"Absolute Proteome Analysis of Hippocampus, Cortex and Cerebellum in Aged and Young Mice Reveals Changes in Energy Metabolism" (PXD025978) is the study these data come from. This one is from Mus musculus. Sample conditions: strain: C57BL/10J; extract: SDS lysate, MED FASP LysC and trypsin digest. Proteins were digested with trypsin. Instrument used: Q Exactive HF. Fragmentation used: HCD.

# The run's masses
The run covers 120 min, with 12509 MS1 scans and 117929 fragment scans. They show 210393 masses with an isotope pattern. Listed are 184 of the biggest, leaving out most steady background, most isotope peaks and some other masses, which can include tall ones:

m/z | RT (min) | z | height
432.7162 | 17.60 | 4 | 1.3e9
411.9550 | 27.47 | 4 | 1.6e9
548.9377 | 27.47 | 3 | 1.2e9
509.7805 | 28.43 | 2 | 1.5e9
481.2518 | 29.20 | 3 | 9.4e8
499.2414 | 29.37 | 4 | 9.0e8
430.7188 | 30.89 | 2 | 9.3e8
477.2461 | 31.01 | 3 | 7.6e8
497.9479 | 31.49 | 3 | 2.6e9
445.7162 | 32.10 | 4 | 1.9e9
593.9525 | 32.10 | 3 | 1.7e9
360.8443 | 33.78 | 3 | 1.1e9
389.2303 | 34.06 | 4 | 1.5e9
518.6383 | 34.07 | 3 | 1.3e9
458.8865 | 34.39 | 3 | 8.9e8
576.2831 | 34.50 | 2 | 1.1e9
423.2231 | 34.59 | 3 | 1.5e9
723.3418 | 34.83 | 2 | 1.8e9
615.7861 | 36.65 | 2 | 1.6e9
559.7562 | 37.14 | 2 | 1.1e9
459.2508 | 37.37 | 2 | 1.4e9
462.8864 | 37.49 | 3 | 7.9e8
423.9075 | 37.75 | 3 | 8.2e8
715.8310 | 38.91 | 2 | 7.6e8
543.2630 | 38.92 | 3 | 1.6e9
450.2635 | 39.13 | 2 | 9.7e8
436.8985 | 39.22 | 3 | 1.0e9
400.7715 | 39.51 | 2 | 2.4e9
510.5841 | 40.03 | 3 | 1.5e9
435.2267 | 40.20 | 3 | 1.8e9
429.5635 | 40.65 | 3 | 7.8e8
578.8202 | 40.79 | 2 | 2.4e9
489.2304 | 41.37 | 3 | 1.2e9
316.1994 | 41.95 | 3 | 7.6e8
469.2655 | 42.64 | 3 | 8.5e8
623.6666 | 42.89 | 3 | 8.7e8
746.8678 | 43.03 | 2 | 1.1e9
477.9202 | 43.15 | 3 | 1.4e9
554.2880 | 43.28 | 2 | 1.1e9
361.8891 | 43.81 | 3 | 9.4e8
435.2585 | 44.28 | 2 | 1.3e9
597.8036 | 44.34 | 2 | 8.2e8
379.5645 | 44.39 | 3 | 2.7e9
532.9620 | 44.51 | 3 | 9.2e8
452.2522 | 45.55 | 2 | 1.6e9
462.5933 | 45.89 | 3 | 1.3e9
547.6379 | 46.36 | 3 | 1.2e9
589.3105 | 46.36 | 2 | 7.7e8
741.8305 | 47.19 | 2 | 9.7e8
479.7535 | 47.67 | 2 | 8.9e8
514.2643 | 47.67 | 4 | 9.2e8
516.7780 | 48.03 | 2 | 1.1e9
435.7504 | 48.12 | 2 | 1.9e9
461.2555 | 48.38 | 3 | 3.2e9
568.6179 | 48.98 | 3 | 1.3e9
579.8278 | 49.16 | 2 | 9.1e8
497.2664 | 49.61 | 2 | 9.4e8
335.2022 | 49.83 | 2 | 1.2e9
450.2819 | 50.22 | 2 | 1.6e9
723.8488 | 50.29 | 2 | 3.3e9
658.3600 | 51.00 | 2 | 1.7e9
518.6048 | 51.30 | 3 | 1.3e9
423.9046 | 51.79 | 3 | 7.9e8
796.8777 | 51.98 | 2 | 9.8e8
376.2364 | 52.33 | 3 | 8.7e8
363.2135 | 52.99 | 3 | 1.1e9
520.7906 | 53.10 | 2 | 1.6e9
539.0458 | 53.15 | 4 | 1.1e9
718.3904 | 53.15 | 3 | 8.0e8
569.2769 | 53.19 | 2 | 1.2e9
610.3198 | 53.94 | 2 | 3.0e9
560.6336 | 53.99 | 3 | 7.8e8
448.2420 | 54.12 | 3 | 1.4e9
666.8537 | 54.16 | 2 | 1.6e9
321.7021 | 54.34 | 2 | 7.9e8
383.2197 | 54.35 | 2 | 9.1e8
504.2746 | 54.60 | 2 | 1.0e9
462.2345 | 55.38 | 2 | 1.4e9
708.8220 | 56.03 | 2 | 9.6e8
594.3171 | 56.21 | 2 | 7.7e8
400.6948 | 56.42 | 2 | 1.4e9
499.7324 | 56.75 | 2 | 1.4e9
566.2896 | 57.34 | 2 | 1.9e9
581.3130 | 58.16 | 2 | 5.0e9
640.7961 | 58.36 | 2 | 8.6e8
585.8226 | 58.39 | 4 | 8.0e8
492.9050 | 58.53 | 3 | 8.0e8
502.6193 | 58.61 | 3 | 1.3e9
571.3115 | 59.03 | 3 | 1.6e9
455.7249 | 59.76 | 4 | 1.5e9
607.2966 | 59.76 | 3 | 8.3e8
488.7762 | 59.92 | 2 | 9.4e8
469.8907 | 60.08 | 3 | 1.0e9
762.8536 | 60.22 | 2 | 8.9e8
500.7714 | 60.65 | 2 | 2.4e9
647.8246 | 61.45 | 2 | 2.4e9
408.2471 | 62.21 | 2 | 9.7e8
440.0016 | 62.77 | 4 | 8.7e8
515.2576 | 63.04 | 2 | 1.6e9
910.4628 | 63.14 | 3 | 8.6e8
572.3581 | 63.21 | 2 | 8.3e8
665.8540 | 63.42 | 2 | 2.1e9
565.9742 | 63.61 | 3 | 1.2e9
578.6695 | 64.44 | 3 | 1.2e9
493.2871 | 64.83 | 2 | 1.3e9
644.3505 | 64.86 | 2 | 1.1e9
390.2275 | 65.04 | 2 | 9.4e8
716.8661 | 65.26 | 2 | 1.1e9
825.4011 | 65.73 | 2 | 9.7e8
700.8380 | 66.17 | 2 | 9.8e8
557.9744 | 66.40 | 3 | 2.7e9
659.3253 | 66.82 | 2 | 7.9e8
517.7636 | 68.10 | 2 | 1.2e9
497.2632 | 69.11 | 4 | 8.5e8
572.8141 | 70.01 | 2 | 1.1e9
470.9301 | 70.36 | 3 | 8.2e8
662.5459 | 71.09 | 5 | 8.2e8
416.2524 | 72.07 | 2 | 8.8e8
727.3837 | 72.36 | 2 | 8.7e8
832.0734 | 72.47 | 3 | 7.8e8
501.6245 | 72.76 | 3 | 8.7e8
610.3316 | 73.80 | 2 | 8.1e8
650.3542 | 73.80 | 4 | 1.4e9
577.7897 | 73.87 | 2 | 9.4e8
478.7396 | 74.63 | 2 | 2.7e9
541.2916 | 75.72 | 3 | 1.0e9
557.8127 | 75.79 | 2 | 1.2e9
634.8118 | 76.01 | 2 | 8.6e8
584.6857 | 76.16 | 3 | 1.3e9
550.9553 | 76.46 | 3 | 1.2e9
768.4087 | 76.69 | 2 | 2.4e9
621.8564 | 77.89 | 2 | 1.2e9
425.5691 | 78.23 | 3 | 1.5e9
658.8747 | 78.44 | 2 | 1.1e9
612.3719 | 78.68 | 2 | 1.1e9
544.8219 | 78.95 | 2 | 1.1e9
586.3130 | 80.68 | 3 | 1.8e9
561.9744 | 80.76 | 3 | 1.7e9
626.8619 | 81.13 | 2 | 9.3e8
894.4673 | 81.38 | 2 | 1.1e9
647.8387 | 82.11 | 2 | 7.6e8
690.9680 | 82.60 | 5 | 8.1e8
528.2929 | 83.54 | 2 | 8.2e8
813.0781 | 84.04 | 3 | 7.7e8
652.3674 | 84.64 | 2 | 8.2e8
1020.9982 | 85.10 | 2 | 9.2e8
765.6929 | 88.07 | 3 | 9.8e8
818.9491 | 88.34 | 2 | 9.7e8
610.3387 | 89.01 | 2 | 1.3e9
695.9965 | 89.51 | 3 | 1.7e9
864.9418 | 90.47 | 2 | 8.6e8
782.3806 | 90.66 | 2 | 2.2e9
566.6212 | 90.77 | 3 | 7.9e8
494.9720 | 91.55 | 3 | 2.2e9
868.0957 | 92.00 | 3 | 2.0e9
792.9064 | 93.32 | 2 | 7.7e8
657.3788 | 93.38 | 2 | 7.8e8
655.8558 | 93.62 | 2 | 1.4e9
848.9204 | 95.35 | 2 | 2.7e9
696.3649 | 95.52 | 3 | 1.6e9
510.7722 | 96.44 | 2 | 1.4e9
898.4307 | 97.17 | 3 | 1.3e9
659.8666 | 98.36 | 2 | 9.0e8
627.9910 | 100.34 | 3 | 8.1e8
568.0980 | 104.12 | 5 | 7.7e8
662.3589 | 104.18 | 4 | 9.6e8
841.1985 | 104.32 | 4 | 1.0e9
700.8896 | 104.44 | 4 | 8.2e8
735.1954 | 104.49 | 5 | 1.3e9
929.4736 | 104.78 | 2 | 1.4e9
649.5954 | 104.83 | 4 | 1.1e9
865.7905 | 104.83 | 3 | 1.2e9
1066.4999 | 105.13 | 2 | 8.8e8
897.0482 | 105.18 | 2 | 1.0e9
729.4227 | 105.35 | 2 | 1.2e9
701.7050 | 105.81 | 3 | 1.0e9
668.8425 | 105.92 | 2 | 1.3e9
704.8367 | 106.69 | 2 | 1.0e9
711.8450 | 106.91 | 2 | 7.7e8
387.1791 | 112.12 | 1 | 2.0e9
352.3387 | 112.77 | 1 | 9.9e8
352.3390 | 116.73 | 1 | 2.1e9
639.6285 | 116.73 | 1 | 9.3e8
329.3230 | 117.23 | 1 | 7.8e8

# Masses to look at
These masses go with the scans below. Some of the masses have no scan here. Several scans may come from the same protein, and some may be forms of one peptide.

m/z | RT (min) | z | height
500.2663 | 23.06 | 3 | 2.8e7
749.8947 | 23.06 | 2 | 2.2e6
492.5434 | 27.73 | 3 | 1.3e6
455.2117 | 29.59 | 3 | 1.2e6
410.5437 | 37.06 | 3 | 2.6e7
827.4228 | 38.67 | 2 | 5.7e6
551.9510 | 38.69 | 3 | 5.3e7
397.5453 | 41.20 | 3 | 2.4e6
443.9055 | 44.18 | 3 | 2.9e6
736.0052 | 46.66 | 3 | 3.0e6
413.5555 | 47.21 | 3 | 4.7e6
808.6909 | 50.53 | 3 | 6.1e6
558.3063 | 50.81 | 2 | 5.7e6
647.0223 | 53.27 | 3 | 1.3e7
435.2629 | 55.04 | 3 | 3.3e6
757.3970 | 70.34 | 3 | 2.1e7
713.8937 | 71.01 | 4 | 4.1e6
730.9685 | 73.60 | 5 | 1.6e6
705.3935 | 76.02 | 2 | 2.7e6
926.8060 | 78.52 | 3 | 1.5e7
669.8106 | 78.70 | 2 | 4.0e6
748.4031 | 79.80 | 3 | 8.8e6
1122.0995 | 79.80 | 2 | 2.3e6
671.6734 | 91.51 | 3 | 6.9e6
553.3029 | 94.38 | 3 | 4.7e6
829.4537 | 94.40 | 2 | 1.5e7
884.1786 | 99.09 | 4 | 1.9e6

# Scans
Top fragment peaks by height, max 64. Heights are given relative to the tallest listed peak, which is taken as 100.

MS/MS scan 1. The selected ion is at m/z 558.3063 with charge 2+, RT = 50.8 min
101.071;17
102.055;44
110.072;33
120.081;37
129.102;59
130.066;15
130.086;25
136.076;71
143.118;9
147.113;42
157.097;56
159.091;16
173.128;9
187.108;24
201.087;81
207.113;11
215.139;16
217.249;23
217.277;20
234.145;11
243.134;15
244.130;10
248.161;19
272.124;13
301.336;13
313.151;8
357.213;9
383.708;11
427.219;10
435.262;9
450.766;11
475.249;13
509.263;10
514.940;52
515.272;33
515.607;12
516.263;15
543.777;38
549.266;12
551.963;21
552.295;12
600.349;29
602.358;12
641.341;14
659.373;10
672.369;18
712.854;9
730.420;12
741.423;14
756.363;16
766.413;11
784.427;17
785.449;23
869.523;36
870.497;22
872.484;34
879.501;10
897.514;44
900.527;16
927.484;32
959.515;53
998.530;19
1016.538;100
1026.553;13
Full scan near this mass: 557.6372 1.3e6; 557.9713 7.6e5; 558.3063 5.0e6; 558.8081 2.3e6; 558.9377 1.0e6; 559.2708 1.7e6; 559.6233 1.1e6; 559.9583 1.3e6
Proposed sequence: VGSSLRPSLEA
Estimated probability: 99%
Lower-ranked matches: none close
Source protein: Protein bassoon (Bsn, O88737)
Identified fragments:
| m/z | ion |
|---|---|
| 102.055 | E immonium |
| 129.102 | a2 |
| 157.097 | b2 |
| 201.087 | y2-H2O |
| 215.139 | int(LE-CO) |
| 243.134 | int(LE) |
| 244.130 | b3 |
| 313.151 | b4-H2O |
| 383.708 | b8-H2O++ |
| 427.219 | int(PSLE) |
| 516.263 | y5 |
| 600.349 | b6 |
| 672.369 | y6 |
| 766.413 | b8-H2O |
| 784.427 | b8 |
| 785.449 | y7 |
| 869.523 | a9 |
| 872.484 | y8 |
| 879.501 | b9-H2O |
| 897.514 | b9 |
| 959.515 | y9 |
| 998.530 | y10-H2O |
| 1016.538 | y10 |
| 1026.553 | b10 |

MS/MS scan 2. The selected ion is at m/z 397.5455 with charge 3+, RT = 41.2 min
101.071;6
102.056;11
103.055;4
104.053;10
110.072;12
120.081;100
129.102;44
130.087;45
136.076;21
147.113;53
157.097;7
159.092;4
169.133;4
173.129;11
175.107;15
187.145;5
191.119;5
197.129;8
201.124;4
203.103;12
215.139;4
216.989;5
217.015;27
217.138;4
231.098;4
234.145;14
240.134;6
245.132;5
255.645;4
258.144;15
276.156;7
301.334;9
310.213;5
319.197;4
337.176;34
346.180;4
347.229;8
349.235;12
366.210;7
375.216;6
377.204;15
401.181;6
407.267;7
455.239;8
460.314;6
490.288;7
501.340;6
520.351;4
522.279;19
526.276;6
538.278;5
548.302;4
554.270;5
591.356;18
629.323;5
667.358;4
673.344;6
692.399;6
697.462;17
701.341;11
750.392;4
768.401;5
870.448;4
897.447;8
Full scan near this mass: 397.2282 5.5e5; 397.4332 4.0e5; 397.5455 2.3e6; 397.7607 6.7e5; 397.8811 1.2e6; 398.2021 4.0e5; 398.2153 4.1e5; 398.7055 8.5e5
Proposed sequence: FARYYLTEK
Estimated probability: 99%
Lower-ranked matches: none close
Source protein: Equilibrative nucleoside transporter 2 (Slc29a2, Q61672)
Identified fragments:
| m/z | ion |
|---|---|
| 102.056 | E immonium |
| 120.081 | F immonium |
| 129.102 | y1-H2O |
| 130.087 | y1-NH3 |
| 136.076 | Y immonium |
| 147.113 | y1 |
| 187.145 | int(LT-CO) |
| 191.119 | a2 |
| 197.129 | int(LT-H2O) |
| 215.139 | int(LT) |
| 231.098 | int(TE) |
| 258.144 | y2-H2O |
| 276.156 | y2 |
| 375.216 | b3 |
| 377.204 | y3 |
| 490.288 | y4 |
| 522.279 | y8++ |
| 538.278 | b4 |
| 554.270 | int(ARYY) |
| 673.344 | a5 |
| 701.341 | b5 |
Probable co-eluting peptide: TTMLLSK, charge 2, m/z 397.23; its peaks: b2 203.103, y2 234.145, y3 347.229, y4 460.314, y5 591.356, y6 692.399

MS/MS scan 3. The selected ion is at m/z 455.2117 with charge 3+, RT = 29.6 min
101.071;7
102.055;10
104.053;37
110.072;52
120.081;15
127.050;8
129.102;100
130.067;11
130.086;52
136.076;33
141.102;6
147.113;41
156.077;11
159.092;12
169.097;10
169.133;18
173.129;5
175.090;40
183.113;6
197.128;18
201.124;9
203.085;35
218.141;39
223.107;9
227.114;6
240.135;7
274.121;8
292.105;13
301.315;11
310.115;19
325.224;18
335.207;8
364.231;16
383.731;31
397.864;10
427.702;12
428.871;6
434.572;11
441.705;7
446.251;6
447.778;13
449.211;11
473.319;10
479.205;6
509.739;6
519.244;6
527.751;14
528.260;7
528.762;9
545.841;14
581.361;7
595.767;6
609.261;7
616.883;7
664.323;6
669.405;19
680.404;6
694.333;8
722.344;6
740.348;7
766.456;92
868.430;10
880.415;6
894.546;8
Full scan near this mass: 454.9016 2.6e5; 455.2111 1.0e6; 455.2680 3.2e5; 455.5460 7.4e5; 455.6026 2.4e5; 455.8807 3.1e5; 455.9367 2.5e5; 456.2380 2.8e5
Proposed sequence: GDHWTTRCPYK
Estimated probability: 99%
Lower-ranked matches: none close
Source protein: Eukaryotic translation initiation factor 3 subunit G (Eif3g, Q9Z1D1)
Identified fragments:
| m/z | ion |
|---|---|
| 110.072 | H immonium |
| 129.102 | y1-H2O |
| 130.086 | y1-NH3 |
| 136.076 | Y immonium |
| 147.113 | y1 |
| 159.092 | W immonium |
| 292.105 | b3-H2O |
| 310.115 | b3 |
| 397.864 | y9+++ |
| 427.702 | b7++ |
| 449.211 | precursor-H2O+++ |
| 479.205 | b8++ |
| 519.244 | y8-NH3++ |
| 609.261 | b10++ |
| 868.430 | y7 |

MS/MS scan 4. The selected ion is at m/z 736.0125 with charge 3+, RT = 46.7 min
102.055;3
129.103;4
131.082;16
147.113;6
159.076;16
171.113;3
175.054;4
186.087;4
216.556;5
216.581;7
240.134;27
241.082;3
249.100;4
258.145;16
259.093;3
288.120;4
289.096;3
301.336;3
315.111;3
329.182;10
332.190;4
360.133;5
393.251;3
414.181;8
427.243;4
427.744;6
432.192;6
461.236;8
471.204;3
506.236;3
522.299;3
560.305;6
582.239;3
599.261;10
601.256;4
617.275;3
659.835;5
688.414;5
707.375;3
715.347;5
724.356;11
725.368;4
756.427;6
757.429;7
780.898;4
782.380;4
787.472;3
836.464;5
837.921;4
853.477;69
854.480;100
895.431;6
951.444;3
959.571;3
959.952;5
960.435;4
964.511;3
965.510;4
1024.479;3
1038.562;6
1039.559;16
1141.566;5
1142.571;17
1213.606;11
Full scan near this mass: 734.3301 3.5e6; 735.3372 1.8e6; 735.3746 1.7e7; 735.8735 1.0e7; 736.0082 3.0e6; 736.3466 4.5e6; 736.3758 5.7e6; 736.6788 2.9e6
Proposed sequence: SAEEDNLEEDDTAVSGRGLAK
Estimated probability: 90%
Lower-ranked matches: none close
Source protein: Protein bassoon (Bsn, O88737)
Identified fragments:
| m/z | ion |
|---|---|
| 102.055 | E immonium |
| 129.103 | y1-H2O |
| 131.082 | a2 |
| 147.113 | y1 |
| 159.076 | b2 |
| 288.120 | b3 |
| 659.835 | y13++ |
| 688.414 | y7 |
| 715.347 | y14-H2O++ |
| 724.356 | y14++ |
| 780.898 | y15++ |
| 787.472 | y8 |
| 837.921 | y16++ |
| 895.431 | y17++ |
| 951.444 | y18-NH3++ |
| 959.571 | y10 |
| 959.952 | y18++ |
| 1024.479 | y19++ |

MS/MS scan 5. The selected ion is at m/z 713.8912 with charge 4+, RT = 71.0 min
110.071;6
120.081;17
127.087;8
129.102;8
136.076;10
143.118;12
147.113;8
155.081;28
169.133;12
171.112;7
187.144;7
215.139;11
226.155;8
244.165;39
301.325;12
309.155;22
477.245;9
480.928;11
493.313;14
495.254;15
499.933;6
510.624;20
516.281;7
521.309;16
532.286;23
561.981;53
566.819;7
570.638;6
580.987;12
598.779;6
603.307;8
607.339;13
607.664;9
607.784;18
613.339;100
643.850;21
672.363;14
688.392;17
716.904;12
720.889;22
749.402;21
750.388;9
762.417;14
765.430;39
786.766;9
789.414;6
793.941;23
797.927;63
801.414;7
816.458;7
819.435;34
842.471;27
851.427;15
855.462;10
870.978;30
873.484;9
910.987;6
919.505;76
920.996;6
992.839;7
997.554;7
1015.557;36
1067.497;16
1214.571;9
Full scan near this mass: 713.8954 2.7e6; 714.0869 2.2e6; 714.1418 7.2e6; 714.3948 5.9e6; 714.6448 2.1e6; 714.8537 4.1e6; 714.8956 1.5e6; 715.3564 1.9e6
Proposed sequence: AAGPPTPGLGPVPGPGPGPGPGSVPRRLDPK
Estimated probability: 90%
Lower-ranked matches: none close
Source protein: Protein bassoon (Bsn, O88737)
Identified fragments:
| m/z | ion |
|---|---|
| 127.087 | int(GP-CO) |
| 129.102 | y1-H2O |
| 143.118 | int(GL-CO) |
| 147.113 | y1 |
| 155.081 | int(GP) |
| 171.112 | int(GL) |
| 226.155 | y2-H2O |
| 244.165 | y2 |
| 309.155 | int(PGPG) |
| 477.245 | b6-H2O |
| 495.254 | b6 |
| 510.624 | y15+++ |
| 521.309 | int(PGLGPV) |
| 561.981 | y17+++ |
| 580.987 | y18+++ |
| 613.339 | y19+++ |
| 688.392 | y13++ |
| 716.904 | y14++ |
| 762.417 | b9 |
| 765.430 | y15++ |
| 786.766 | y25+++ |
| 793.941 | y16++ |
| 819.435 | b10 |
| 842.471 | y17++ |
| 870.978 | y18++ |
| 910.987 | y19-NH3++ |
| 919.505 | y19++ |
| 997.554 | b12-H2O |
| 1015.557 | b12 |

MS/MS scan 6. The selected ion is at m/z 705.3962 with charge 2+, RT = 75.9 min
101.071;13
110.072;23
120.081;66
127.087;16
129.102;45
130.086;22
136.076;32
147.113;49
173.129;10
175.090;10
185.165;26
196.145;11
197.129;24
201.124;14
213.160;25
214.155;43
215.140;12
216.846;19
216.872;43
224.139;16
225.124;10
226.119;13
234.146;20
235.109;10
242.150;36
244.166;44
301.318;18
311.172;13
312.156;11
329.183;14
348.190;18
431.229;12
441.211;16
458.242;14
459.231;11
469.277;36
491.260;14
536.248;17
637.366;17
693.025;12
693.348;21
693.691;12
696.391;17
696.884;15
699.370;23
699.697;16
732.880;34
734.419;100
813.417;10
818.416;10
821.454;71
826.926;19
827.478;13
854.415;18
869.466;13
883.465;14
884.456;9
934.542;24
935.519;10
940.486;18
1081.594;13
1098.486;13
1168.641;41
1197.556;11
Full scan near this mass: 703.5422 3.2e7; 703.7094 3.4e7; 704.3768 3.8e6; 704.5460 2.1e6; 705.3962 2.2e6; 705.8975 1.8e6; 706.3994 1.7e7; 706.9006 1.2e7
Proposed sequence: QLSFISPPAPQPK
Estimated probability: 99%
Lower-ranked matches: none close
Source protein: U4/U6 small nuclear ribonucleoprotein Prp3 (Prpf3, Q922U1)
Identified fragments:
| m/z | ion |
|---|---|
| 101.071 | a1 |
| 120.081 | F immonium |
| 129.102 | y1-H2O |
| 130.086 | y1-NH3 |
| 147.113 | y1 |
| 173.129 | int(LS-CO) |
| 201.124 | int(LS) |
| 214.155 | a2 |
| 224.139 | b2-H2O |
| 225.124 | b2-NH3 |
| 226.119 | int(PQ) |
| 235.109 | int(SF) |
| 242.150 | b2 |
| 244.166 | y2 |
| 311.172 | b3-H2O |
| 312.156 | b3-NH3 |
| 329.183 | b3 |
| 348.190 | int(LSF) |
| 458.242 | b4-H2O |
| 459.231 | b4-NH3 |
| 469.277 | y4 |
| 491.260 | int(PPAPQ) |
| 637.366 | y6 |
| 696.391 | precursor-H2O++ |
| 696.884 | precursor-NH3++ |
| 734.419 | y7 |
| 821.454 | y8 |
| 934.542 | y9 |
| 1081.594 | y10 |
| 1168.641 | y11 |

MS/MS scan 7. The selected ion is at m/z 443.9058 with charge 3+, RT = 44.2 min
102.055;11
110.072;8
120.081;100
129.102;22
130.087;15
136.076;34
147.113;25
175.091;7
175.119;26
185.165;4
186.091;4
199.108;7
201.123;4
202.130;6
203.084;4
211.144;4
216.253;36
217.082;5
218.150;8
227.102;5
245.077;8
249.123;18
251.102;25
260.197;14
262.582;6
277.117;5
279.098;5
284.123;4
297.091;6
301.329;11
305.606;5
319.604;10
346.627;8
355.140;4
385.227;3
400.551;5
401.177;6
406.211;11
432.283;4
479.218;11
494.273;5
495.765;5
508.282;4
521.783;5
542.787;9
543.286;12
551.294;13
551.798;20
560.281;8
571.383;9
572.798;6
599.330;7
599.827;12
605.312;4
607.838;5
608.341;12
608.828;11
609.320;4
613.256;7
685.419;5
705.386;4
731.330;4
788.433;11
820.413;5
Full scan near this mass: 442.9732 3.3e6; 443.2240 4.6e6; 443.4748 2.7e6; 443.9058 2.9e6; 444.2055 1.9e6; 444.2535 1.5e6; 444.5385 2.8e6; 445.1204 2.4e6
Proposed sequence: LPEGLDSSRDLK
Estimated probability: 90%
Lower-ranked matches: none close
Source protein: Voltage-dependent T-type calcium channel subunit alpha (Cacna1i, E9Q7P2)
Identified fragments:
| m/z | ion |
|---|---|
| 102.055 | E immonium |
| 129.102 | y1-H2O |
| 130.087 | y1-NH3 |
| 147.113 | y1 |
| 211.144 | b2 |
| 260.197 | y2 |
| 406.211 | y11+++ |
| 495.765 | y9++ |
| 560.281 | y10++ |
| 705.386 | y6 |
| 820.413 | y7 |

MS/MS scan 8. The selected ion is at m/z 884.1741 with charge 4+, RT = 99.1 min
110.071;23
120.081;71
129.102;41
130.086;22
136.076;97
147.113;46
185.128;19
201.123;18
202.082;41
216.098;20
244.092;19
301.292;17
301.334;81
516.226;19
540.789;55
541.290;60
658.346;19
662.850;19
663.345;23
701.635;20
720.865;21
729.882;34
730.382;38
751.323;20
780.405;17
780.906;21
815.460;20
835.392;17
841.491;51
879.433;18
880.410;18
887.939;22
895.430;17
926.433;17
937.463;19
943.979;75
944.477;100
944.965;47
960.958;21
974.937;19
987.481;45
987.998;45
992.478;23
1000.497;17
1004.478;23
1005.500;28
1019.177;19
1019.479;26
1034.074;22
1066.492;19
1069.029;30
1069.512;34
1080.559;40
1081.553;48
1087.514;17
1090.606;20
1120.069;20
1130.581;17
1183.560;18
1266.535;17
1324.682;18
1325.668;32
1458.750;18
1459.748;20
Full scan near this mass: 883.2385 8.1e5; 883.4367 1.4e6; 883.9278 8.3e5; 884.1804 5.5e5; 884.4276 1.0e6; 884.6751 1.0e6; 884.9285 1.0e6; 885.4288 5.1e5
Proposed sequence: SGSEYNLPAFMSLYSPTETPSGSSTTPSSGRPLK
Estimated probability: 90%
Lower-ranked matches: none close
Source protein: Protein bassoon (Bsn, O88737)
Identified fragments:
| m/z | ion |
|---|---|
| 120.081 | F immonium |
| 129.102 | y1-H2O |
| 130.086 | y1-NH3 |
| 136.076 | Y immonium |
| 147.113 | y1 |
| 720.865 | y15-H2O++ |
| 729.882 | y15++ |
| 730.382 | y15++ isotope |
| 751.323 | b7 |
| 780.405 | y16++ |
| 780.906 | y16++ isotope |
| 841.491 | y8 |
| 943.979 | y19++ |
| 944.477 | y19++ isotope |
| 987.481 | y20++ |
| 1066.492 | b10 |
| 1069.029 | y21++ |
| 1266.535 | b12-H2O |
| 1458.750 | y15 |
| 1459.748 | y15 isotope |

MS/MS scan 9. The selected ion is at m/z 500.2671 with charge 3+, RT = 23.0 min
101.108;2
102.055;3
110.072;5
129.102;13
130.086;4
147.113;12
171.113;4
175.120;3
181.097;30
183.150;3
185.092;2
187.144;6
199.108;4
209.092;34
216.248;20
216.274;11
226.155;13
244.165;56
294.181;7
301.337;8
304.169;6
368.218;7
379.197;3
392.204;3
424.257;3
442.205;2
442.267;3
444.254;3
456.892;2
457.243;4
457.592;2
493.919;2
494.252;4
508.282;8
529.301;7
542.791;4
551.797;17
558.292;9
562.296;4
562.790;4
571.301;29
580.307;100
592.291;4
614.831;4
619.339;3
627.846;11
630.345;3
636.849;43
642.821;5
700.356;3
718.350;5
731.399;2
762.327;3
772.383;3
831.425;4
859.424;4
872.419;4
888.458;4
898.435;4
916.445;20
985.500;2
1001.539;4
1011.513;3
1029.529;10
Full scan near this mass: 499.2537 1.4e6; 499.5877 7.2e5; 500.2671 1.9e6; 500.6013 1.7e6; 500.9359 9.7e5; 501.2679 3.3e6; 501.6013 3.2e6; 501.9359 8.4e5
Proposed sequence: EPLGSQRTTSPTPK
Estimated probability: 99%
Lower-ranked matches: none close
Source protein: Protein bassoon (Bsn, O88737)
Identified fragments:
| m/z | ion |
|---|---|
| 101.108 | K immonium |
| 102.055 | a1 |
| 129.102 | y1-H2O |
| 130.086 | y1-NH3 |
| 147.113 | y1 |
| 171.113 | int(LG) |
| 185.092 | int(SP) |
| 199.108 | a2 |
| 209.092 | b2-H2O |
| 226.155 | y2-H2O |
| 244.165 | y2 |
| 379.197 | b4-H2O |
| 424.257 | y4-H2O |
| 442.267 | y4 |
| 444.254 | y8++ |
| 508.282 | y9++ |
| 529.301 | y5 |
| 542.791 | y10-H2O++ |
| 551.797 | y10++ |
| 571.301 | y11-H2O++ |
| 580.307 | y11++ |
| 627.846 | y12-H2O++ |
| 630.345 | y6 |
| 636.849 | y12++ |
| 731.399 | y7 |

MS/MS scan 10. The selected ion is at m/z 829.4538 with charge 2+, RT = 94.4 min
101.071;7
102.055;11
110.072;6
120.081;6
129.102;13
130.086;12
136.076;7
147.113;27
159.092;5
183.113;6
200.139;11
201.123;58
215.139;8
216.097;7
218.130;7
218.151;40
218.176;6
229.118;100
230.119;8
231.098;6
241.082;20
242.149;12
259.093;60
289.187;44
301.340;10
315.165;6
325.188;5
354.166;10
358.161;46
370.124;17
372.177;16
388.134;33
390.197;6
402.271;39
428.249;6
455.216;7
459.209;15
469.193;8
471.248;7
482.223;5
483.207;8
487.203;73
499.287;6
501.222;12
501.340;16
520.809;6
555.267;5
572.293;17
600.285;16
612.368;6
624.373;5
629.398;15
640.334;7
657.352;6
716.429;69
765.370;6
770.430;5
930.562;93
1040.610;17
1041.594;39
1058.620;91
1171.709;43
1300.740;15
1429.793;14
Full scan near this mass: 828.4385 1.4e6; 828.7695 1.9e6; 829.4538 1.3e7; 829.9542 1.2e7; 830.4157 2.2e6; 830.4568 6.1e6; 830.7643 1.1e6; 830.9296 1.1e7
Proposed sequence: VEEEIQTLSQVLAAK
Estimated probability: 99%
Lower-ranked matches: none close
Source protein: Tumor protein D52 (Tpd52, Q62393)
Identified fragments:
| m/z | ion |
|---|---|
| 101.071 | Q immonium |
| 102.055 | E immonium |
| 129.102 | y1-H2O |
| 130.086 | y1-NH3 |
| 147.113 | y1 |
| 200.139 | y2-H2O |
| 201.123 | a2 |
| 215.139 | int(TL) |
| 216.097 | int(SQ) |
| 218.151 | y2 |
| 229.118 | b2 |
| 231.098 | int(EE-CO) |
| 241.082 | int(EE-H2O) |
| 242.149 | int(IQ) |
| 259.093 | int(EE) |
| 289.187 | y3 |
| 315.165 | int(SQV) |
| 354.166 | int(EEI-H2O) |
| 358.161 | b3 |
| 370.124 | int(EEE-H2O) |
| 372.177 | int(EEI) |
| 388.134 | int(EEE) |
| 402.271 | y4 |
| 428.249 | int(LSQV) |
| 459.209 | a4 |
| 469.193 | b4-H2O |
| 487.203 | b4 |
| 501.222 | int(EEEI) |
| 501.340 | y5 |
| 520.809 | y10-H2O++ |
| 572.293 | a5 |
| 600.285 | b5 |
| 612.368 | y6-NH3 |
| 629.398 | y6 |
| 716.429 | y7 |
| 930.562 | y9 |
| 1040.610 | y10-H2O |
| 1041.594 | y10-NH3 |
| 1058.620 | y10 |
| 1171.709 | y11 |
| 1300.740 | y12 |
| 1429.793 | y13 |

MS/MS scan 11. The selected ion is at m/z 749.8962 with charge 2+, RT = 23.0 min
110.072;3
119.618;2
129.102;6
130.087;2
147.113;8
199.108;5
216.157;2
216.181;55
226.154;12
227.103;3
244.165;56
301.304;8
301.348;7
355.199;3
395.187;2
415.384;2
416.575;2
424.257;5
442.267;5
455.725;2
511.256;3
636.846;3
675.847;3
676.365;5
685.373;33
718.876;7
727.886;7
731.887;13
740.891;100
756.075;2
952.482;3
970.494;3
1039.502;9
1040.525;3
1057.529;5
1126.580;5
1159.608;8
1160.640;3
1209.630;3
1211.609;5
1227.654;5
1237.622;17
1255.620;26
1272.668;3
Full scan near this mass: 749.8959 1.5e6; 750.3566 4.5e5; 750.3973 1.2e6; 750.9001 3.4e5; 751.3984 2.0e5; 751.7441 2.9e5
Same neutral mass as scan 9, in a different charge state and at about the same time. Recurring here: that scan's y1, y2, y4 and y12++.
Proposed sequence: EPLGSQRTTSPTPK
Estimated probability: 99%
Lower-ranked matches: none close
Source protein: Protein bassoon (Bsn, O88737)
Identified fragments:
| m/z | ion |
|---|---|
| 129.102 | y1-H2O |
| 130.087 | y1-NH3 |
| 147.113 | y1 |
| 199.108 | a2 |
| 226.154 | y2-H2O |
| 227.103 | b2 |
| 244.165 | y2 |
| 355.199 | int(PLGS) |
| 424.257 | y4-H2O |
| 442.267 | y4 |
| 636.846 | y12++ |
| 676.365 | y13-H2O++ |
| 685.373 | y13++ |
| 740.891 | precursor-H2O++ |
| 952.482 | b9-H2O |
| 970.494 | b9 |
| 1039.502 | b10-H2O |
| 1057.529 | b10 |
| 1159.608 | y11 |
| 1237.622 | b12-H2O |
| 1255.620 | b12 |

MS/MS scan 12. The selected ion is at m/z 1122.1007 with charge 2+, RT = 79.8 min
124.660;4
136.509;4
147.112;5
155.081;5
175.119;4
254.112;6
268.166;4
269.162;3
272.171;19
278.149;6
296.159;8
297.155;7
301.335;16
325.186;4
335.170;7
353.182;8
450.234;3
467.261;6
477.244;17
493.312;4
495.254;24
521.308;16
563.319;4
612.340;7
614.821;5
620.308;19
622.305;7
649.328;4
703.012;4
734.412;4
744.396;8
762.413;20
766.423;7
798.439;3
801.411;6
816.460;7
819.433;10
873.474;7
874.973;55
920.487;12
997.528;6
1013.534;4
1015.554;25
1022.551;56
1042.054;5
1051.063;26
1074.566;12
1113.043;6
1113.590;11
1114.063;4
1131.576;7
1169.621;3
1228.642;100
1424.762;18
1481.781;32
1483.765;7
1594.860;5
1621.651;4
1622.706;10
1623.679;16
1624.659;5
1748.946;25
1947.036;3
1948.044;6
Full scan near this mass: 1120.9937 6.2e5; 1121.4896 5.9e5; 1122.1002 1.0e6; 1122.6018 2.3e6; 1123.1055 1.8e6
Against scan 5, this peptide measures about 609.35 Da lighter. Recurring here: scan 5's b6, b9, b10 and b12. Moved by the same mass, divided by the ion's charge: scan 5's y19++ to 614.821 (y14++ here).
Proposed sequence: AAGPPTPGLGPVPGPGPGPGPGSVPR
Estimated probability: 99%
Lower-ranked matches: none close
Source protein: Protein bassoon (Bsn, O88737)
Identified fragments:
| m/z | ion |
|---|---|
| 155.081 | int(GP) |
| 175.119 | y1 |
| 268.166 | int(PGL) |
| 269.162 | a4 |
| 272.171 | y2 |
| 278.149 | int(PPT-H2O) |
| 296.159 | int(PPT) |
| 297.155 | b4 |
| 325.186 | int(PGLG) |
| 353.182 | int(GPPT) |
| 450.234 | int(PPTPG) |
| 467.261 | a6 |
| 477.244 | b6-H2O |
| 495.254 | b6 |
| 521.308 | int(PGLGPV) |
| 563.319 | int(PPTPGL) |
| 612.340 | y6 |
| 614.821 | y14++ |
| 649.328 | b8 |
| 734.412 | a9 |
| 744.396 | b9-H2O |
| 762.413 | b9 |
| 766.423 | y8 |
| 819.433 | b10 |
| 874.973 | y20++ |
| 920.487 | y10 |
| 1013.534 | y23-H2O++ |
| 1015.554 | b12 |
| 1022.551 | y23++ |
| 1042.054 | y24-H2O++ |
| 1051.063 | y24++ |
| 1074.566 | y12 |
| 1113.590 | precursor-NH3++ |
| 1131.576 | y13 |
| 1169.621 | b14 |
| 1228.642 | y14 |
| 1424.762 | y16 |
| 1481.781 | y17 |
| 1594.860 | y18 |
| 1748.946 | y20 |
| 1947.036 | y22 |
| 1948.044 | y22 isotope |

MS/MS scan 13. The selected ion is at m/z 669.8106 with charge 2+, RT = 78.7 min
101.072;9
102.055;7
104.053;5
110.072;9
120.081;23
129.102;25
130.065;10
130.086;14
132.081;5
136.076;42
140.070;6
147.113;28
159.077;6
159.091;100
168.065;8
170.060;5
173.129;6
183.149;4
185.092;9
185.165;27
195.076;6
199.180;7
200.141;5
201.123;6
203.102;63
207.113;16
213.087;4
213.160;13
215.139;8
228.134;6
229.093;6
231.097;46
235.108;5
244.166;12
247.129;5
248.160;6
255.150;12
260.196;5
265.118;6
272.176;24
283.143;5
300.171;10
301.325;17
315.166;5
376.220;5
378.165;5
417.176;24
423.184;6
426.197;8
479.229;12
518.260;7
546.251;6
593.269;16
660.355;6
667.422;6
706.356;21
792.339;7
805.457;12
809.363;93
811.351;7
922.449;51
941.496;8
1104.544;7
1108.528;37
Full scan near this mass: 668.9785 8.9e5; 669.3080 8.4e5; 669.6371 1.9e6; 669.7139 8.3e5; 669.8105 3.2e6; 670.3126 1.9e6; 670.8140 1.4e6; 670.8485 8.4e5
Proposed sequence: TEWLCLNCQTK
Estimated probability: 99%
Lower-ranked matches: none close
Source protein: Protein bassoon (Bsn, O88737)
Identified fragments:
| m/z | ion |
|---|---|
| 101.072 | Q immonium |
| 102.055 | E immonium |
| 129.102 | y1-H2O |
| 130.086 | y1-NH3 |
| 147.113 | y1 |
| 159.091 | W immonium |
| 200.141 | int(LN-CO) |
| 203.102 | a2 |
| 213.087 | b2-H2O |
| 228.134 | int(LN) |
| 231.097 | b2 |
| 248.160 | y2 |
| 272.176 | int(WL-CO) |
| 300.171 | int(WL) |
| 376.220 | y3 |
| 417.176 | b3 |
| 479.229 | y4 |
| 546.251 | y9-NH3++ |
| 593.269 | y5 |
| 706.356 | y6 |
| 792.339 | y7-NH3 |
| 809.363 | y7 |
| 922.449 | y8 |
| 1108.528 | y9 |

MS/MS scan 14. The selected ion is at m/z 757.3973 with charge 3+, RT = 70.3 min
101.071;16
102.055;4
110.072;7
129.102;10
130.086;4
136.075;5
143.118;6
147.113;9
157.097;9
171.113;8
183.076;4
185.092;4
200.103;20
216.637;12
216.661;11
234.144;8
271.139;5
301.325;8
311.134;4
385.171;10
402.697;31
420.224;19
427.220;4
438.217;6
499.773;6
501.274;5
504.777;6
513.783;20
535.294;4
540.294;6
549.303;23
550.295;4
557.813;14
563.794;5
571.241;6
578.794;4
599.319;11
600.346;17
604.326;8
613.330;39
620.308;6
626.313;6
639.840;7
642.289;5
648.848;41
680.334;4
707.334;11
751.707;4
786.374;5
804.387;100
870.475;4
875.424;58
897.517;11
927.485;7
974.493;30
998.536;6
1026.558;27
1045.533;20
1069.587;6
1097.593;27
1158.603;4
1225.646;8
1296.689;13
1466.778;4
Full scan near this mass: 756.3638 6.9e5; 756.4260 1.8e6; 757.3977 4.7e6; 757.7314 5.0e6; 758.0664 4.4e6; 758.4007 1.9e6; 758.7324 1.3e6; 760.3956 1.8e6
Compared with scan 1, the neutral mass is about 1154.57 Da heavier. The peaks in common include scan 1's b2, b6, b9 and b10.
Proposed sequence: VGSSLRPSLEAQAVAPSAEWSK
Estimated probability: 99%
Lower-ranked matches: none close
Source protein: Protein bassoon (Bsn, O88737)
Identified fragments:
| m/z | ion |
|---|---|
| 101.071 | Q immonium |
| 102.055 | E immonium |
| 129.102 | a2 |
| 130.086 | y1-NH3 |
| 143.118 | int(AV-CO) |
| 147.113 | y1 |
| 157.097 | b2 |
| 171.113 | int(AV) |
| 185.092 | int(PS) |
| 200.103 | int(AQ) |
| 234.144 | y2 |
| 271.139 | int(AQA) |
| 385.171 | int(PSAE) |
| 402.697 | y7++ |
| 420.224 | y3 |
| 427.220 | int(PSLE) |
| 438.217 | y8++ |
| 504.777 | b10-H2O++ |
| 513.783 | b10++ |
| 540.294 | b11-H2O++ |
| 549.303 | b11++ |
| 600.346 | b6 |
| 604.326 | b12-H2O++ |
| 613.330 | b12++ |
| 620.308 | y5 |
| 626.313 | int(PSLEAQ) |
| 639.840 | b13-H2O++ |
| 648.848 | b13++ |
| 707.334 | y6 |
| 786.374 | y7-H2O |
| 804.387 | y7 |
| 875.424 | y8 |
| 897.517 | b9 |
| 974.493 | y9 |
| 1026.558 | b10 |
| 1045.533 | y10 |
| 1097.593 | b11 |
| 1225.646 | b12 |
| 1296.689 | b13 |

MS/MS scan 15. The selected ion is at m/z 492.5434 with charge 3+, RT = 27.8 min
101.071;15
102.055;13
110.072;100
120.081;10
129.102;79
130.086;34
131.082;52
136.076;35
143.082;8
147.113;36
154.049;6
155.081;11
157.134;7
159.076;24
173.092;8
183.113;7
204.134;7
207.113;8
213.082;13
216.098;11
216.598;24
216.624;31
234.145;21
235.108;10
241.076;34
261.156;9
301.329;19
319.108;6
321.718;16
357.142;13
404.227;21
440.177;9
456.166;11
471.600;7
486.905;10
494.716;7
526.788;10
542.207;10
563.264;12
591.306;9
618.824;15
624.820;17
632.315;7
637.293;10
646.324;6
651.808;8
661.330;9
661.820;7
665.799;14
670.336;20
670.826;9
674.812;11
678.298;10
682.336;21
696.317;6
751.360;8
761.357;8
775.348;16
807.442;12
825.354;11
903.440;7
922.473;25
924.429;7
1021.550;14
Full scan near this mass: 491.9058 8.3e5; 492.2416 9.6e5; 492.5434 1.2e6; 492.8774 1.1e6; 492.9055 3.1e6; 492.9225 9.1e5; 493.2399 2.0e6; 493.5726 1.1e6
Proposed sequence: SAEEAYEDM(ox)MRK
Estimated probability: 65%
Lower-ranked matches: SAEEAYEDMM(ox)RK (25%)
Source protein: Protein bassoon (Bsn, O88737)
Identified fragments for the first candidate:
| m/z | ion |
|---|---|
| 102.055 | E immonium |
| 129.102 | y1-H2O |
| 130.086 | y1-NH3 |
| 131.082 | a2 |
| 136.076 | Y immonium |
| 147.113 | y1 |
| 159.076 | b2 |
| 494.716 | y7++ |
| 632.315 | y5-CH4SO |
| 696.317 | y5 |
| 761.357 | y6-CH4SO |
| 825.354 | y6 |
| 924.429 | y7-CH4SO |
Probable co-eluting peptide: HCSQVDSVRGFGGK, charge 3, m/z 492.91; its peaks: y2 204.134, b2 241.076, y3 261.156, b4 456.166, y8 807.442, y9 922.473

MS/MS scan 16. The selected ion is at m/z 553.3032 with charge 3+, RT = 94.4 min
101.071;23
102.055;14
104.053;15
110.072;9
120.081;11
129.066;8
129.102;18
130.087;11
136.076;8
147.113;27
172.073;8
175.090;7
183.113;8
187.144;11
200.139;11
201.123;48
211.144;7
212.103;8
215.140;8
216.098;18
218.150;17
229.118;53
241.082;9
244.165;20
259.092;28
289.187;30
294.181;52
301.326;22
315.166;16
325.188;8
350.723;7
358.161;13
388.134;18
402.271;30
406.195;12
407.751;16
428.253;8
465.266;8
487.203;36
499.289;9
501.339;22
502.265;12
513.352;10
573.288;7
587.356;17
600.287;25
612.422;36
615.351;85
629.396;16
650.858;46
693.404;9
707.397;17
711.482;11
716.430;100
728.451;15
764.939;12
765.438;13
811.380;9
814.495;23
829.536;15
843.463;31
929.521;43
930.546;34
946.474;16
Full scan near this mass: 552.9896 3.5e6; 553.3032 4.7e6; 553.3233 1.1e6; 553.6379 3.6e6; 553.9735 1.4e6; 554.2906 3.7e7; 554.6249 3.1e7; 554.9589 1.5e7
The same neutral mass as scan 10, in a different charge state and at about the same time. Recurring here: scan 10's b5, y1, y2, y3, y4, y5, y6 and y7.
Proposed sequence: VEEEIQTLSQVLAAK
Estimated probability: 99%
Lower-ranked matches: none close
Source protein: Tumor protein D52 (Tpd52, Q62393)
Identified fragments:
| m/z | ion |
|---|---|
| 101.071 | Q immonium |
| 102.055 | E immonium |
| 129.102 | y1-H2O |
| 130.087 | y1-NH3 |
| 147.113 | y1 |
| 200.139 | y2-H2O |
| 201.123 | a2 |
| 218.150 | y2 |
| 229.118 | b2 |
| 289.187 | y3 |
| 315.166 | int(SQV) |
| 358.161 | b3 |
| 388.134 | int(EEE) |
| 402.271 | y4 |
| 428.253 | int(LSQV) |
| 487.203 | b4 |
| 501.339 | y5 |
| 600.287 | b5 |
| 629.396 | y6 |
| 716.430 | y7 |
| 811.380 | b7-H2O |

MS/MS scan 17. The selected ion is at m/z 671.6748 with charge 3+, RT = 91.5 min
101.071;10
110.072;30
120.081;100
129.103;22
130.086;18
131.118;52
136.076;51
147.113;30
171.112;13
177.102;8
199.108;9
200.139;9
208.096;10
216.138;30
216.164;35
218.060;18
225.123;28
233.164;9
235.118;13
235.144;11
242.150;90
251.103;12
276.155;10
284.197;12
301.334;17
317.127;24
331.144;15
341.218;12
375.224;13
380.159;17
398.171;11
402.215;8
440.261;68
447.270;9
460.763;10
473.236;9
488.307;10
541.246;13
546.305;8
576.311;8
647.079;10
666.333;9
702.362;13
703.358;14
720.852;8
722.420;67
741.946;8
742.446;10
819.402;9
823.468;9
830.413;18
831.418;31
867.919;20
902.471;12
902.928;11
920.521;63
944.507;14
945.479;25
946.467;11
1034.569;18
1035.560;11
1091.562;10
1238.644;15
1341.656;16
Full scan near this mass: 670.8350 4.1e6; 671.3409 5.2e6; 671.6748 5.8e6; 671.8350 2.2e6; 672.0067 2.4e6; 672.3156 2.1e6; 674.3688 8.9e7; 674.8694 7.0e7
Proposed sequence: LQVCNLCGFNPTPHLVEK with an M+1 precursor
Estimated probability: 99%
Lower-ranked matches: none close
Source protein: Protein bassoon (Bsn, O88737)
Identified fragments:
| m/z | ion |
|---|---|
| 101.071 | Q immonium |
| 110.072 | H immonium |
| 120.081 | F immonium |
| 129.103 | y1-H2O |
| 130.086 | y1-NH3 |
| 147.113 | y1 |
| 171.112 | int(PT-CO) |
| 199.108 | int(PT) |
| 218.060 | int(CN) |
| 225.123 | b2-NH3 |
| 235.118 | int(PH) |
| 242.150 | b2 |
| 276.155 | y2 |
| 317.127 | int(VCN) |
| 331.144 | int(QVC) |
| 341.218 | b3 |
| 375.224 | y3 |
| 447.270 | int(PHLV) |
| 460.763 | y8++ |
| 488.307 | y4 |
| 541.246 | b5-NH3 |
| 546.305 | int(PTPHL) |
| 576.311 | int(PHLVE) |
| 722.420 | y6 |
| 819.402 | b15++ |
| 823.468 | y7 |
| 920.521 | y8 |
| 1034.569 | y9 |
| 1238.644 | y11 |
| 1341.656 | y12 |

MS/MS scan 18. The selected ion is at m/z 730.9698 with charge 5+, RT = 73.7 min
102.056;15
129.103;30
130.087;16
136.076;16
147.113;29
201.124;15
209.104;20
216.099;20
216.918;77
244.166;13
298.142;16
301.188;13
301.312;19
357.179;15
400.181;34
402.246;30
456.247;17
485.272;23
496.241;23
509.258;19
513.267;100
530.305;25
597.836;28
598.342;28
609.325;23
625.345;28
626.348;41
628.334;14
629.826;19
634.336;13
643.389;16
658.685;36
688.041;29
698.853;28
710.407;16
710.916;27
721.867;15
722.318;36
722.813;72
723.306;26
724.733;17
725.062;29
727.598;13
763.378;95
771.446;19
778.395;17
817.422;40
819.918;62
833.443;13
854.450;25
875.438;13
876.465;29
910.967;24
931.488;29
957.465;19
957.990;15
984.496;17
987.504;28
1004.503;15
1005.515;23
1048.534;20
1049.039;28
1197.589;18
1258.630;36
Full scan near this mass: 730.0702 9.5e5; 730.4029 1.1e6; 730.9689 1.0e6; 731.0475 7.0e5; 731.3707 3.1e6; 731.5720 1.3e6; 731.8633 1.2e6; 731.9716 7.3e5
Proposed sequence: RRLPHNATTGYEELLSEAGPAEPTDSSGALQGGLR
Estimated probability: 90%
Lower-ranked matches: none close
Source protein: Protein bassoon (Bsn, O88737)
Identified fragments:
| m/z | ion |
|---|---|
| 102.056 | E immonium |
| 136.076 | Y immonium |
| 216.099 | int(SGA) |
| 298.142 | int(PAE) |
| 402.246 | y4 |
| 496.241 | int(PAEPT) |
| 509.258 | b13+++ |
| 530.305 | y5 |
| 629.826 | y13++ |
| 634.336 | b11++ |
| 643.389 | y6 |
| 698.853 | b12++ |
| 763.378 | b13++ |
| 771.446 | y8 |
| 778.395 | y16++ |
| 819.918 | b14++ |
| 876.465 | b15++ |
| 910.967 | b16-H2O++ |
| 984.496 | b17++ |
| 1048.534 | b19++ |
| 1049.039 | b19++ isotope |
| 1258.630 | y13 |

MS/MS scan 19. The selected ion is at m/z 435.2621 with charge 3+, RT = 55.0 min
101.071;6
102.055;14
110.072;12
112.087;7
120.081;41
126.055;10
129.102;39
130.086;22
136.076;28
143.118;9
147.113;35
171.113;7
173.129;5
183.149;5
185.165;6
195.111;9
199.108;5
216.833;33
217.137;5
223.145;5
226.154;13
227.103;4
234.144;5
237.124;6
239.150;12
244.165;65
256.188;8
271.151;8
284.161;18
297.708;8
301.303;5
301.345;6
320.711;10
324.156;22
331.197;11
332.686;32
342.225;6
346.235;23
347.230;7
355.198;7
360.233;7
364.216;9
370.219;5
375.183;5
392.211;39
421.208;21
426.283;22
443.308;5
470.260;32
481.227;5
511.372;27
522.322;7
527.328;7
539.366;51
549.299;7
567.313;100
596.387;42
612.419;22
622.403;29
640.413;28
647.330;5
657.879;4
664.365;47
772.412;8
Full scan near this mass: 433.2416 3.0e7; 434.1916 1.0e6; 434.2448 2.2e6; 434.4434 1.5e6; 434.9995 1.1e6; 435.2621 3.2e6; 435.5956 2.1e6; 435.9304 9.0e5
Proposed sequence: VRLGLTPPPEPK
Estimated probability: 99%
Lower-ranked matches: none close
Source protein: U4/U6 small nuclear ribonucleoprotein Prp3 (Prpf3, Q922U1)
Identified fragments:
| m/z | ion |
|---|---|
| 102.055 | E immonium |
| 112.087 | R-NH3 immonium |
| 120.081 | b2-NH3++ |
| 129.102 | y1-H2O |
| 130.086 | y1-NH3 |
| 143.118 | int(LG-CO) |
| 147.113 | y1 |
| 171.113 | int(LG) |
| 195.111 | int(PP) |
| 199.108 | int(TP) |
| 226.154 | y2-H2O |
| 227.103 | int(PE) |
| 239.150 | b2-NH3 |
| 244.165 | y2 |
| 284.161 | y5++ |
| 320.711 | b6++ |
| 324.156 | int(PPE) |
| 332.686 | y6++ |
| 355.198 | y3-H2O |
| 360.233 | b7-H2O++ |
| 421.208 | int(PPPE) |
| 426.283 | b4 |
| 470.260 | y4 |
| 511.372 | a5 |
| 539.366 | b5 |
| 549.299 | y5-H2O |
| 567.313 | y5 |
| 612.419 | a6 |
| 622.403 | b6-H2O |
| 640.413 | b6 |
| 664.365 | y6 |

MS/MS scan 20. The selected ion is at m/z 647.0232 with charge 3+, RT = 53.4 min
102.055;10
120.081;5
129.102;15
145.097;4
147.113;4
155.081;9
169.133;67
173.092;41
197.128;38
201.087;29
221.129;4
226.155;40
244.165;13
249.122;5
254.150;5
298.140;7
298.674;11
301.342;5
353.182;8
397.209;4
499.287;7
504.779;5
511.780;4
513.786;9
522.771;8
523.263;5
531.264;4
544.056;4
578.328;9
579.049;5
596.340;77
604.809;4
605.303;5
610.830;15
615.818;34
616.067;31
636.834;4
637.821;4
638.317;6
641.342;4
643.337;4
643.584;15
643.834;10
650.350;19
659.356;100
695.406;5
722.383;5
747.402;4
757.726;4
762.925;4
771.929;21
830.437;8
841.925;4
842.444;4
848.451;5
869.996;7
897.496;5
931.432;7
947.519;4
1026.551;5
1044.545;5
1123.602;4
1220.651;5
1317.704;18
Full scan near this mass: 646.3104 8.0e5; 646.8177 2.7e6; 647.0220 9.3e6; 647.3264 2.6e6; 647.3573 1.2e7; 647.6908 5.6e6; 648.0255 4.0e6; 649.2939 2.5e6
Proposed sequence: AEPVPKPPPETTVPPGTPK
Estimated probability: 99%
Lower-ranked matches: none close
Source protein: Protein bassoon (Bsn, O88737)
Identified fragments:
| m/z | ion |
|---|---|
| 102.055 | E immonium |
| 129.102 | y1-H2O |
| 147.113 | y1 |
| 155.081 | int(PG) |
| 169.133 | int(PV-CO) |
| 173.092 | a2 |
| 197.128 | int(PV) |
| 201.087 | b2 |
| 226.155 | y2-H2O |
| 244.165 | y2 |
| 298.140 | b3 |
| 298.674 | y6++ |
| 353.182 | int(PPGT) |
| 397.209 | b4 |
| 499.287 | y5 |
| 578.328 | y6-H2O |
| 596.340 | y6 |
| 610.830 | y12++ |
| 641.342 | precursor-NH3+++ |
| 650.350 | y13-H2O++ |
| 659.356 | y13++ |
| 695.406 | y7 |
| 762.925 | y15-H2O++ |
| 771.929 | y15++ |
| 848.451 | b17++ |
| 869.996 | y17++ |
| 897.496 | y9 |
| 1026.551 | y10 |
| 1123.602 | y11 |
| 1220.651 | y12 |
| 1317.704 | y13 |

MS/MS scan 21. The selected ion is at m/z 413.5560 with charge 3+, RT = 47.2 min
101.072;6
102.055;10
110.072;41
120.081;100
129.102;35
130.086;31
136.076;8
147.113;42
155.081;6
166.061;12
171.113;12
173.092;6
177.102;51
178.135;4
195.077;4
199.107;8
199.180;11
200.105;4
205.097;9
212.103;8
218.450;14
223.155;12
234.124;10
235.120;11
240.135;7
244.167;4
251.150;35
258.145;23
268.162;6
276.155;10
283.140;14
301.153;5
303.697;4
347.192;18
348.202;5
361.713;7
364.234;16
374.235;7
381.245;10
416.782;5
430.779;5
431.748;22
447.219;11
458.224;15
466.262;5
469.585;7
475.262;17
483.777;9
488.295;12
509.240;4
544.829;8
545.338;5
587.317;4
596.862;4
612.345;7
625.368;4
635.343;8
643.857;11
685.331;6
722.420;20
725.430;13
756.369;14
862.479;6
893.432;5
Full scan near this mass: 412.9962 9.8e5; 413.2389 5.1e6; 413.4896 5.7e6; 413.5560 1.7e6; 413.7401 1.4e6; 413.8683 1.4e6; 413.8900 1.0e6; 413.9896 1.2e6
Proposed sequence: GFNPTPHLVEK
Estimated probability: 99%
Lower-ranked matches: none close
Source protein: Protein bassoon (Bsn, O88737)
Identified fragments:
| m/z | ion |
|---|---|
| 102.055 | E immonium |
| 110.072 | H immonium |
| 120.081 | F immonium |
| 129.102 | y1-H2O |
| 130.086 | y1-NH3 |
| 147.113 | y1 |
| 177.102 | a2 |
| 205.097 | b2 |
| 258.145 | y2-H2O |
| 276.155 | y2 |
| 348.202 | int(PHL) |
| 361.713 | y6++ |
| 625.368 | y5 |
| 722.420 | y6 |

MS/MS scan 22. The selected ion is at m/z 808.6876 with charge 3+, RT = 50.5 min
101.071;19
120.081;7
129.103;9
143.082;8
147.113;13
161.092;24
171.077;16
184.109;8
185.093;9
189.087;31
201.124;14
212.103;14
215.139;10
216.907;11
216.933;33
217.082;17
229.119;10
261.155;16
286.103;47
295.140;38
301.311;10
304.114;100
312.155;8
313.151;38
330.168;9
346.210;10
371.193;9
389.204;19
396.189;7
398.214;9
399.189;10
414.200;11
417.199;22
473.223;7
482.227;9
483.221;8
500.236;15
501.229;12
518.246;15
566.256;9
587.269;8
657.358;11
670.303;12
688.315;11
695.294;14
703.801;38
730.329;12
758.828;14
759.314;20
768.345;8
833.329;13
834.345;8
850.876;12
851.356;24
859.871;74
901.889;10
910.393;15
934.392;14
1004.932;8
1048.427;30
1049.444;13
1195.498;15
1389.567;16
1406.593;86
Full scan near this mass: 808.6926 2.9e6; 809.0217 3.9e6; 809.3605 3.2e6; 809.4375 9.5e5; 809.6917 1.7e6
Proposed sequence: TSDLTSTPSQPNFNTCTQCHNK
Estimated probability: 99%
Lower-ranked matches: none close
Source protein: Protein bassoon (Bsn, O88737)
Identified fragments:
| m/z | ion |
|---|---|
| 101.071 | Q immonium |
| 120.081 | F immonium |
| 129.103 | y1-H2O |
| 147.113 | y1 |
| 161.092 | a2 |
| 171.077 | b2-H2O |
| 184.109 | int(PN-CO) |
| 185.093 | int(PS) |
| 189.087 | b2 |
| 201.124 | int(DL-CO) |
| 212.103 | int(PN) |
| 215.139 | int(LT) |
| 229.119 | int(DL) |
| 261.155 | y2 |
| 286.103 | b3-H2O |
| 295.140 | int(PSQ-H2O) |
| 304.114 | b3 |
| 312.155 | int(DLT-H2O) |
| 313.151 | int(PSQ) |
| 330.168 | int(DLT) |
| 389.204 | a4 |
| 398.214 | y3 |
| 399.189 | b4-H2O |
| 414.200 | int(TPSQ) |
| 417.199 | b4 |
| 500.236 | b5-H2O |
| 518.246 | b5 |
| 587.269 | b6-H2O |
| 688.315 | b7-H2O |
| 695.294 | y12-NH3++ |
| 703.801 | y12++ |
| 730.329 | y6 |
| 758.828 | y13-H2O++ |
| 759.314 | y13-NH3++ |
| 851.356 | y15-NH3++ |
| 859.871 | y15++ |
| 901.889 | y16-NH3++ |
| 910.393 | y16++ |
| 934.392 | y8 |
| 1048.427 | y9 |
| 1195.498 | y10 |
| 1389.567 | y12-NH3 |
| 1406.593 | y12 |

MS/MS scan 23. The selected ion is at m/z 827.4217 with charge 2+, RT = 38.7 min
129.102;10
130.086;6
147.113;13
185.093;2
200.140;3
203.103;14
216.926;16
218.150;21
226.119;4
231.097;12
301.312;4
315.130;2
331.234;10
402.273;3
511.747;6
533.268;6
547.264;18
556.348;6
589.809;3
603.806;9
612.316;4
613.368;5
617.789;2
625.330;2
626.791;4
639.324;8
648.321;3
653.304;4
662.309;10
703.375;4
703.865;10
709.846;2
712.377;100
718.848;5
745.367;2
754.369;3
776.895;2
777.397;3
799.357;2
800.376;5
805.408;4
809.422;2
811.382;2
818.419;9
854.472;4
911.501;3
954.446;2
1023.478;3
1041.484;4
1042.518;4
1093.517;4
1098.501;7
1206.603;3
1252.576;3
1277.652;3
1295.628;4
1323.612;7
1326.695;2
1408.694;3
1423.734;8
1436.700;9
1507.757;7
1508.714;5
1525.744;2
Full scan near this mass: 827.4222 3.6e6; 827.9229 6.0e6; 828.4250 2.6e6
Proposed sequence: TEPGARMGPGSGPGALAK
Estimated probability: 99%
Lower-ranked matches: none close
Source protein: Protein bassoon (Bsn, O88737)
Identified fragments:
| m/z | ion |
|---|---|
| 129.102 | y1-H2O |
| 130.086 | y1-NH3 |
| 147.113 | y1 |
| 200.140 | y2-H2O |
| 203.103 | a2 |
| 218.150 | y2 |
| 226.119 | int(PGA) |
| 231.097 | b2 |
| 331.234 | y3 |
| 402.273 | y4 |
| 556.348 | y6 |
| 612.316 | b6 |
| 613.368 | y7 |
| 617.789 | b14-H2O++ |
| 626.791 | b14++ |
| 653.304 | b15-H2O++ |
| 662.309 | b15++ |
| 703.375 | y16-H2O++ |
| 703.865 | y16-NH3++ |
| 709.846 | b16-H2O++ |
| 712.377 | y16++ |
| 718.848 | b16++ |
| 745.367 | b17-H2O++ |
| 754.369 | b17++ |
| 776.895 | y17++ |
| 777.397 | y17++ isotope |
| 800.376 | b8 |
| 818.419 | precursor-H2O++ |
| 854.472 | y10 |
| 911.501 | y11 |
| 954.446 | b10 |
| 1023.478 | b11-H2O |
| 1041.484 | b11 |
| 1098.501 | b12 |
| 1252.576 | b14 |
| 1323.612 | b15 |
| 1326.695 | y15 |
| 1408.694 | a16 |
| 1423.734 | y16 |
| 1436.700 | b16 |

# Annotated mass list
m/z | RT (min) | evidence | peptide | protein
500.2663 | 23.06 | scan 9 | EPLGSQRTTSPTPK | Bsn
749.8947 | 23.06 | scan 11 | EPLGSQRTTSPTPK | Bsn
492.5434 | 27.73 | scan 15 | SAEEAYEDM(ox)MRK (site uncertain) | Bsn
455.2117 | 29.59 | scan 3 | GDHWTTRCPYK | Eif3g
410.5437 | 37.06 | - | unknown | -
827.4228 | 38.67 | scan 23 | TEPGARMGPGSGPGALAK | Bsn
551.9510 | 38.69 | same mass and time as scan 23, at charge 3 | TEPGARMGPGSGPGALAK | Bsn
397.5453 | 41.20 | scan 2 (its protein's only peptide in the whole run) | FARYYLTEK | Slc29a2 (rests on one peptide)
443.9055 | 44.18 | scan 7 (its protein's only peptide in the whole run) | LPEGLDSSRDLK | Cacna1i (rests on one peptide)
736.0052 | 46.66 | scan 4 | SAEEDNLEEDDTAVSGRGLAK | Bsn
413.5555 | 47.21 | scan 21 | GFNPTPHLVEK | Bsn
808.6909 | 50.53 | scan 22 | TSDLTSTPSQPNFNTCTQCHNK | Bsn
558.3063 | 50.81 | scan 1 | VGSSLRPSLEA | Bsn
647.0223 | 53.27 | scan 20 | AEPVPKPPPETTVPPGTPK | Bsn
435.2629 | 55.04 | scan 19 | VRLGLTPPPEPK | Prpf3
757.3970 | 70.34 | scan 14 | VGSSLRPSLEAQAVAPSAEWSK | Bsn
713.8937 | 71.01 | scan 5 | AAGPPTPGLGPVPGPGPGPGPGSVPRRLDPK | Bsn
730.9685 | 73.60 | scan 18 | RRLPHNATTGYEELLSEAGPAEPTDSSGALQGGLR | Bsn
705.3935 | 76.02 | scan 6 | QLSFISPPAPQPK | Prpf3
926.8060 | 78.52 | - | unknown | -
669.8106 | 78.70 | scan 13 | TEWLCLNCQTK | Bsn
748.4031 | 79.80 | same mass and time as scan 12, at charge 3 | AAGPPTPGLGPVPGPGPGPGPGSVPR | Bsn
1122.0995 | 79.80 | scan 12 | AAGPPTPGLGPVPGPGPGPGPGSVPR | Bsn
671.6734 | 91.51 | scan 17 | LQVCNLCGFNPTPHLVEK with an M+1 precursor | Bsn
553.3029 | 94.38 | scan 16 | VEEEIQTLSQVLAAK | Tpd52
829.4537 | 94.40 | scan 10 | VEEEIQTLSQVLAAK | Tpd52
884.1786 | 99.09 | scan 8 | SGSEYNLPAFMSLYSPTETPSGSSTTPSSGRPLK | Bsn

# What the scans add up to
- Scans 1, 4, 5, 8, 9, 11, 12, 13, 14, 15, 17, 18, 20, 21, 22 and 23: 15 peptides of Protein bassoon (Bsn, O88737). These scans cover residues 50-94, 172-193, 412-429, 489-517, 629-647, 740-761, 865-885, 905-939 and 1159-1204 of its 3942 residues.
- Scans 6 and 19: 2 peptides of U4/U6 small nuclear ribonucleoprotein Prp3 (Prpf3, Q922U1). These scans cover residues 159-171 and 464-475 of its 683 residues.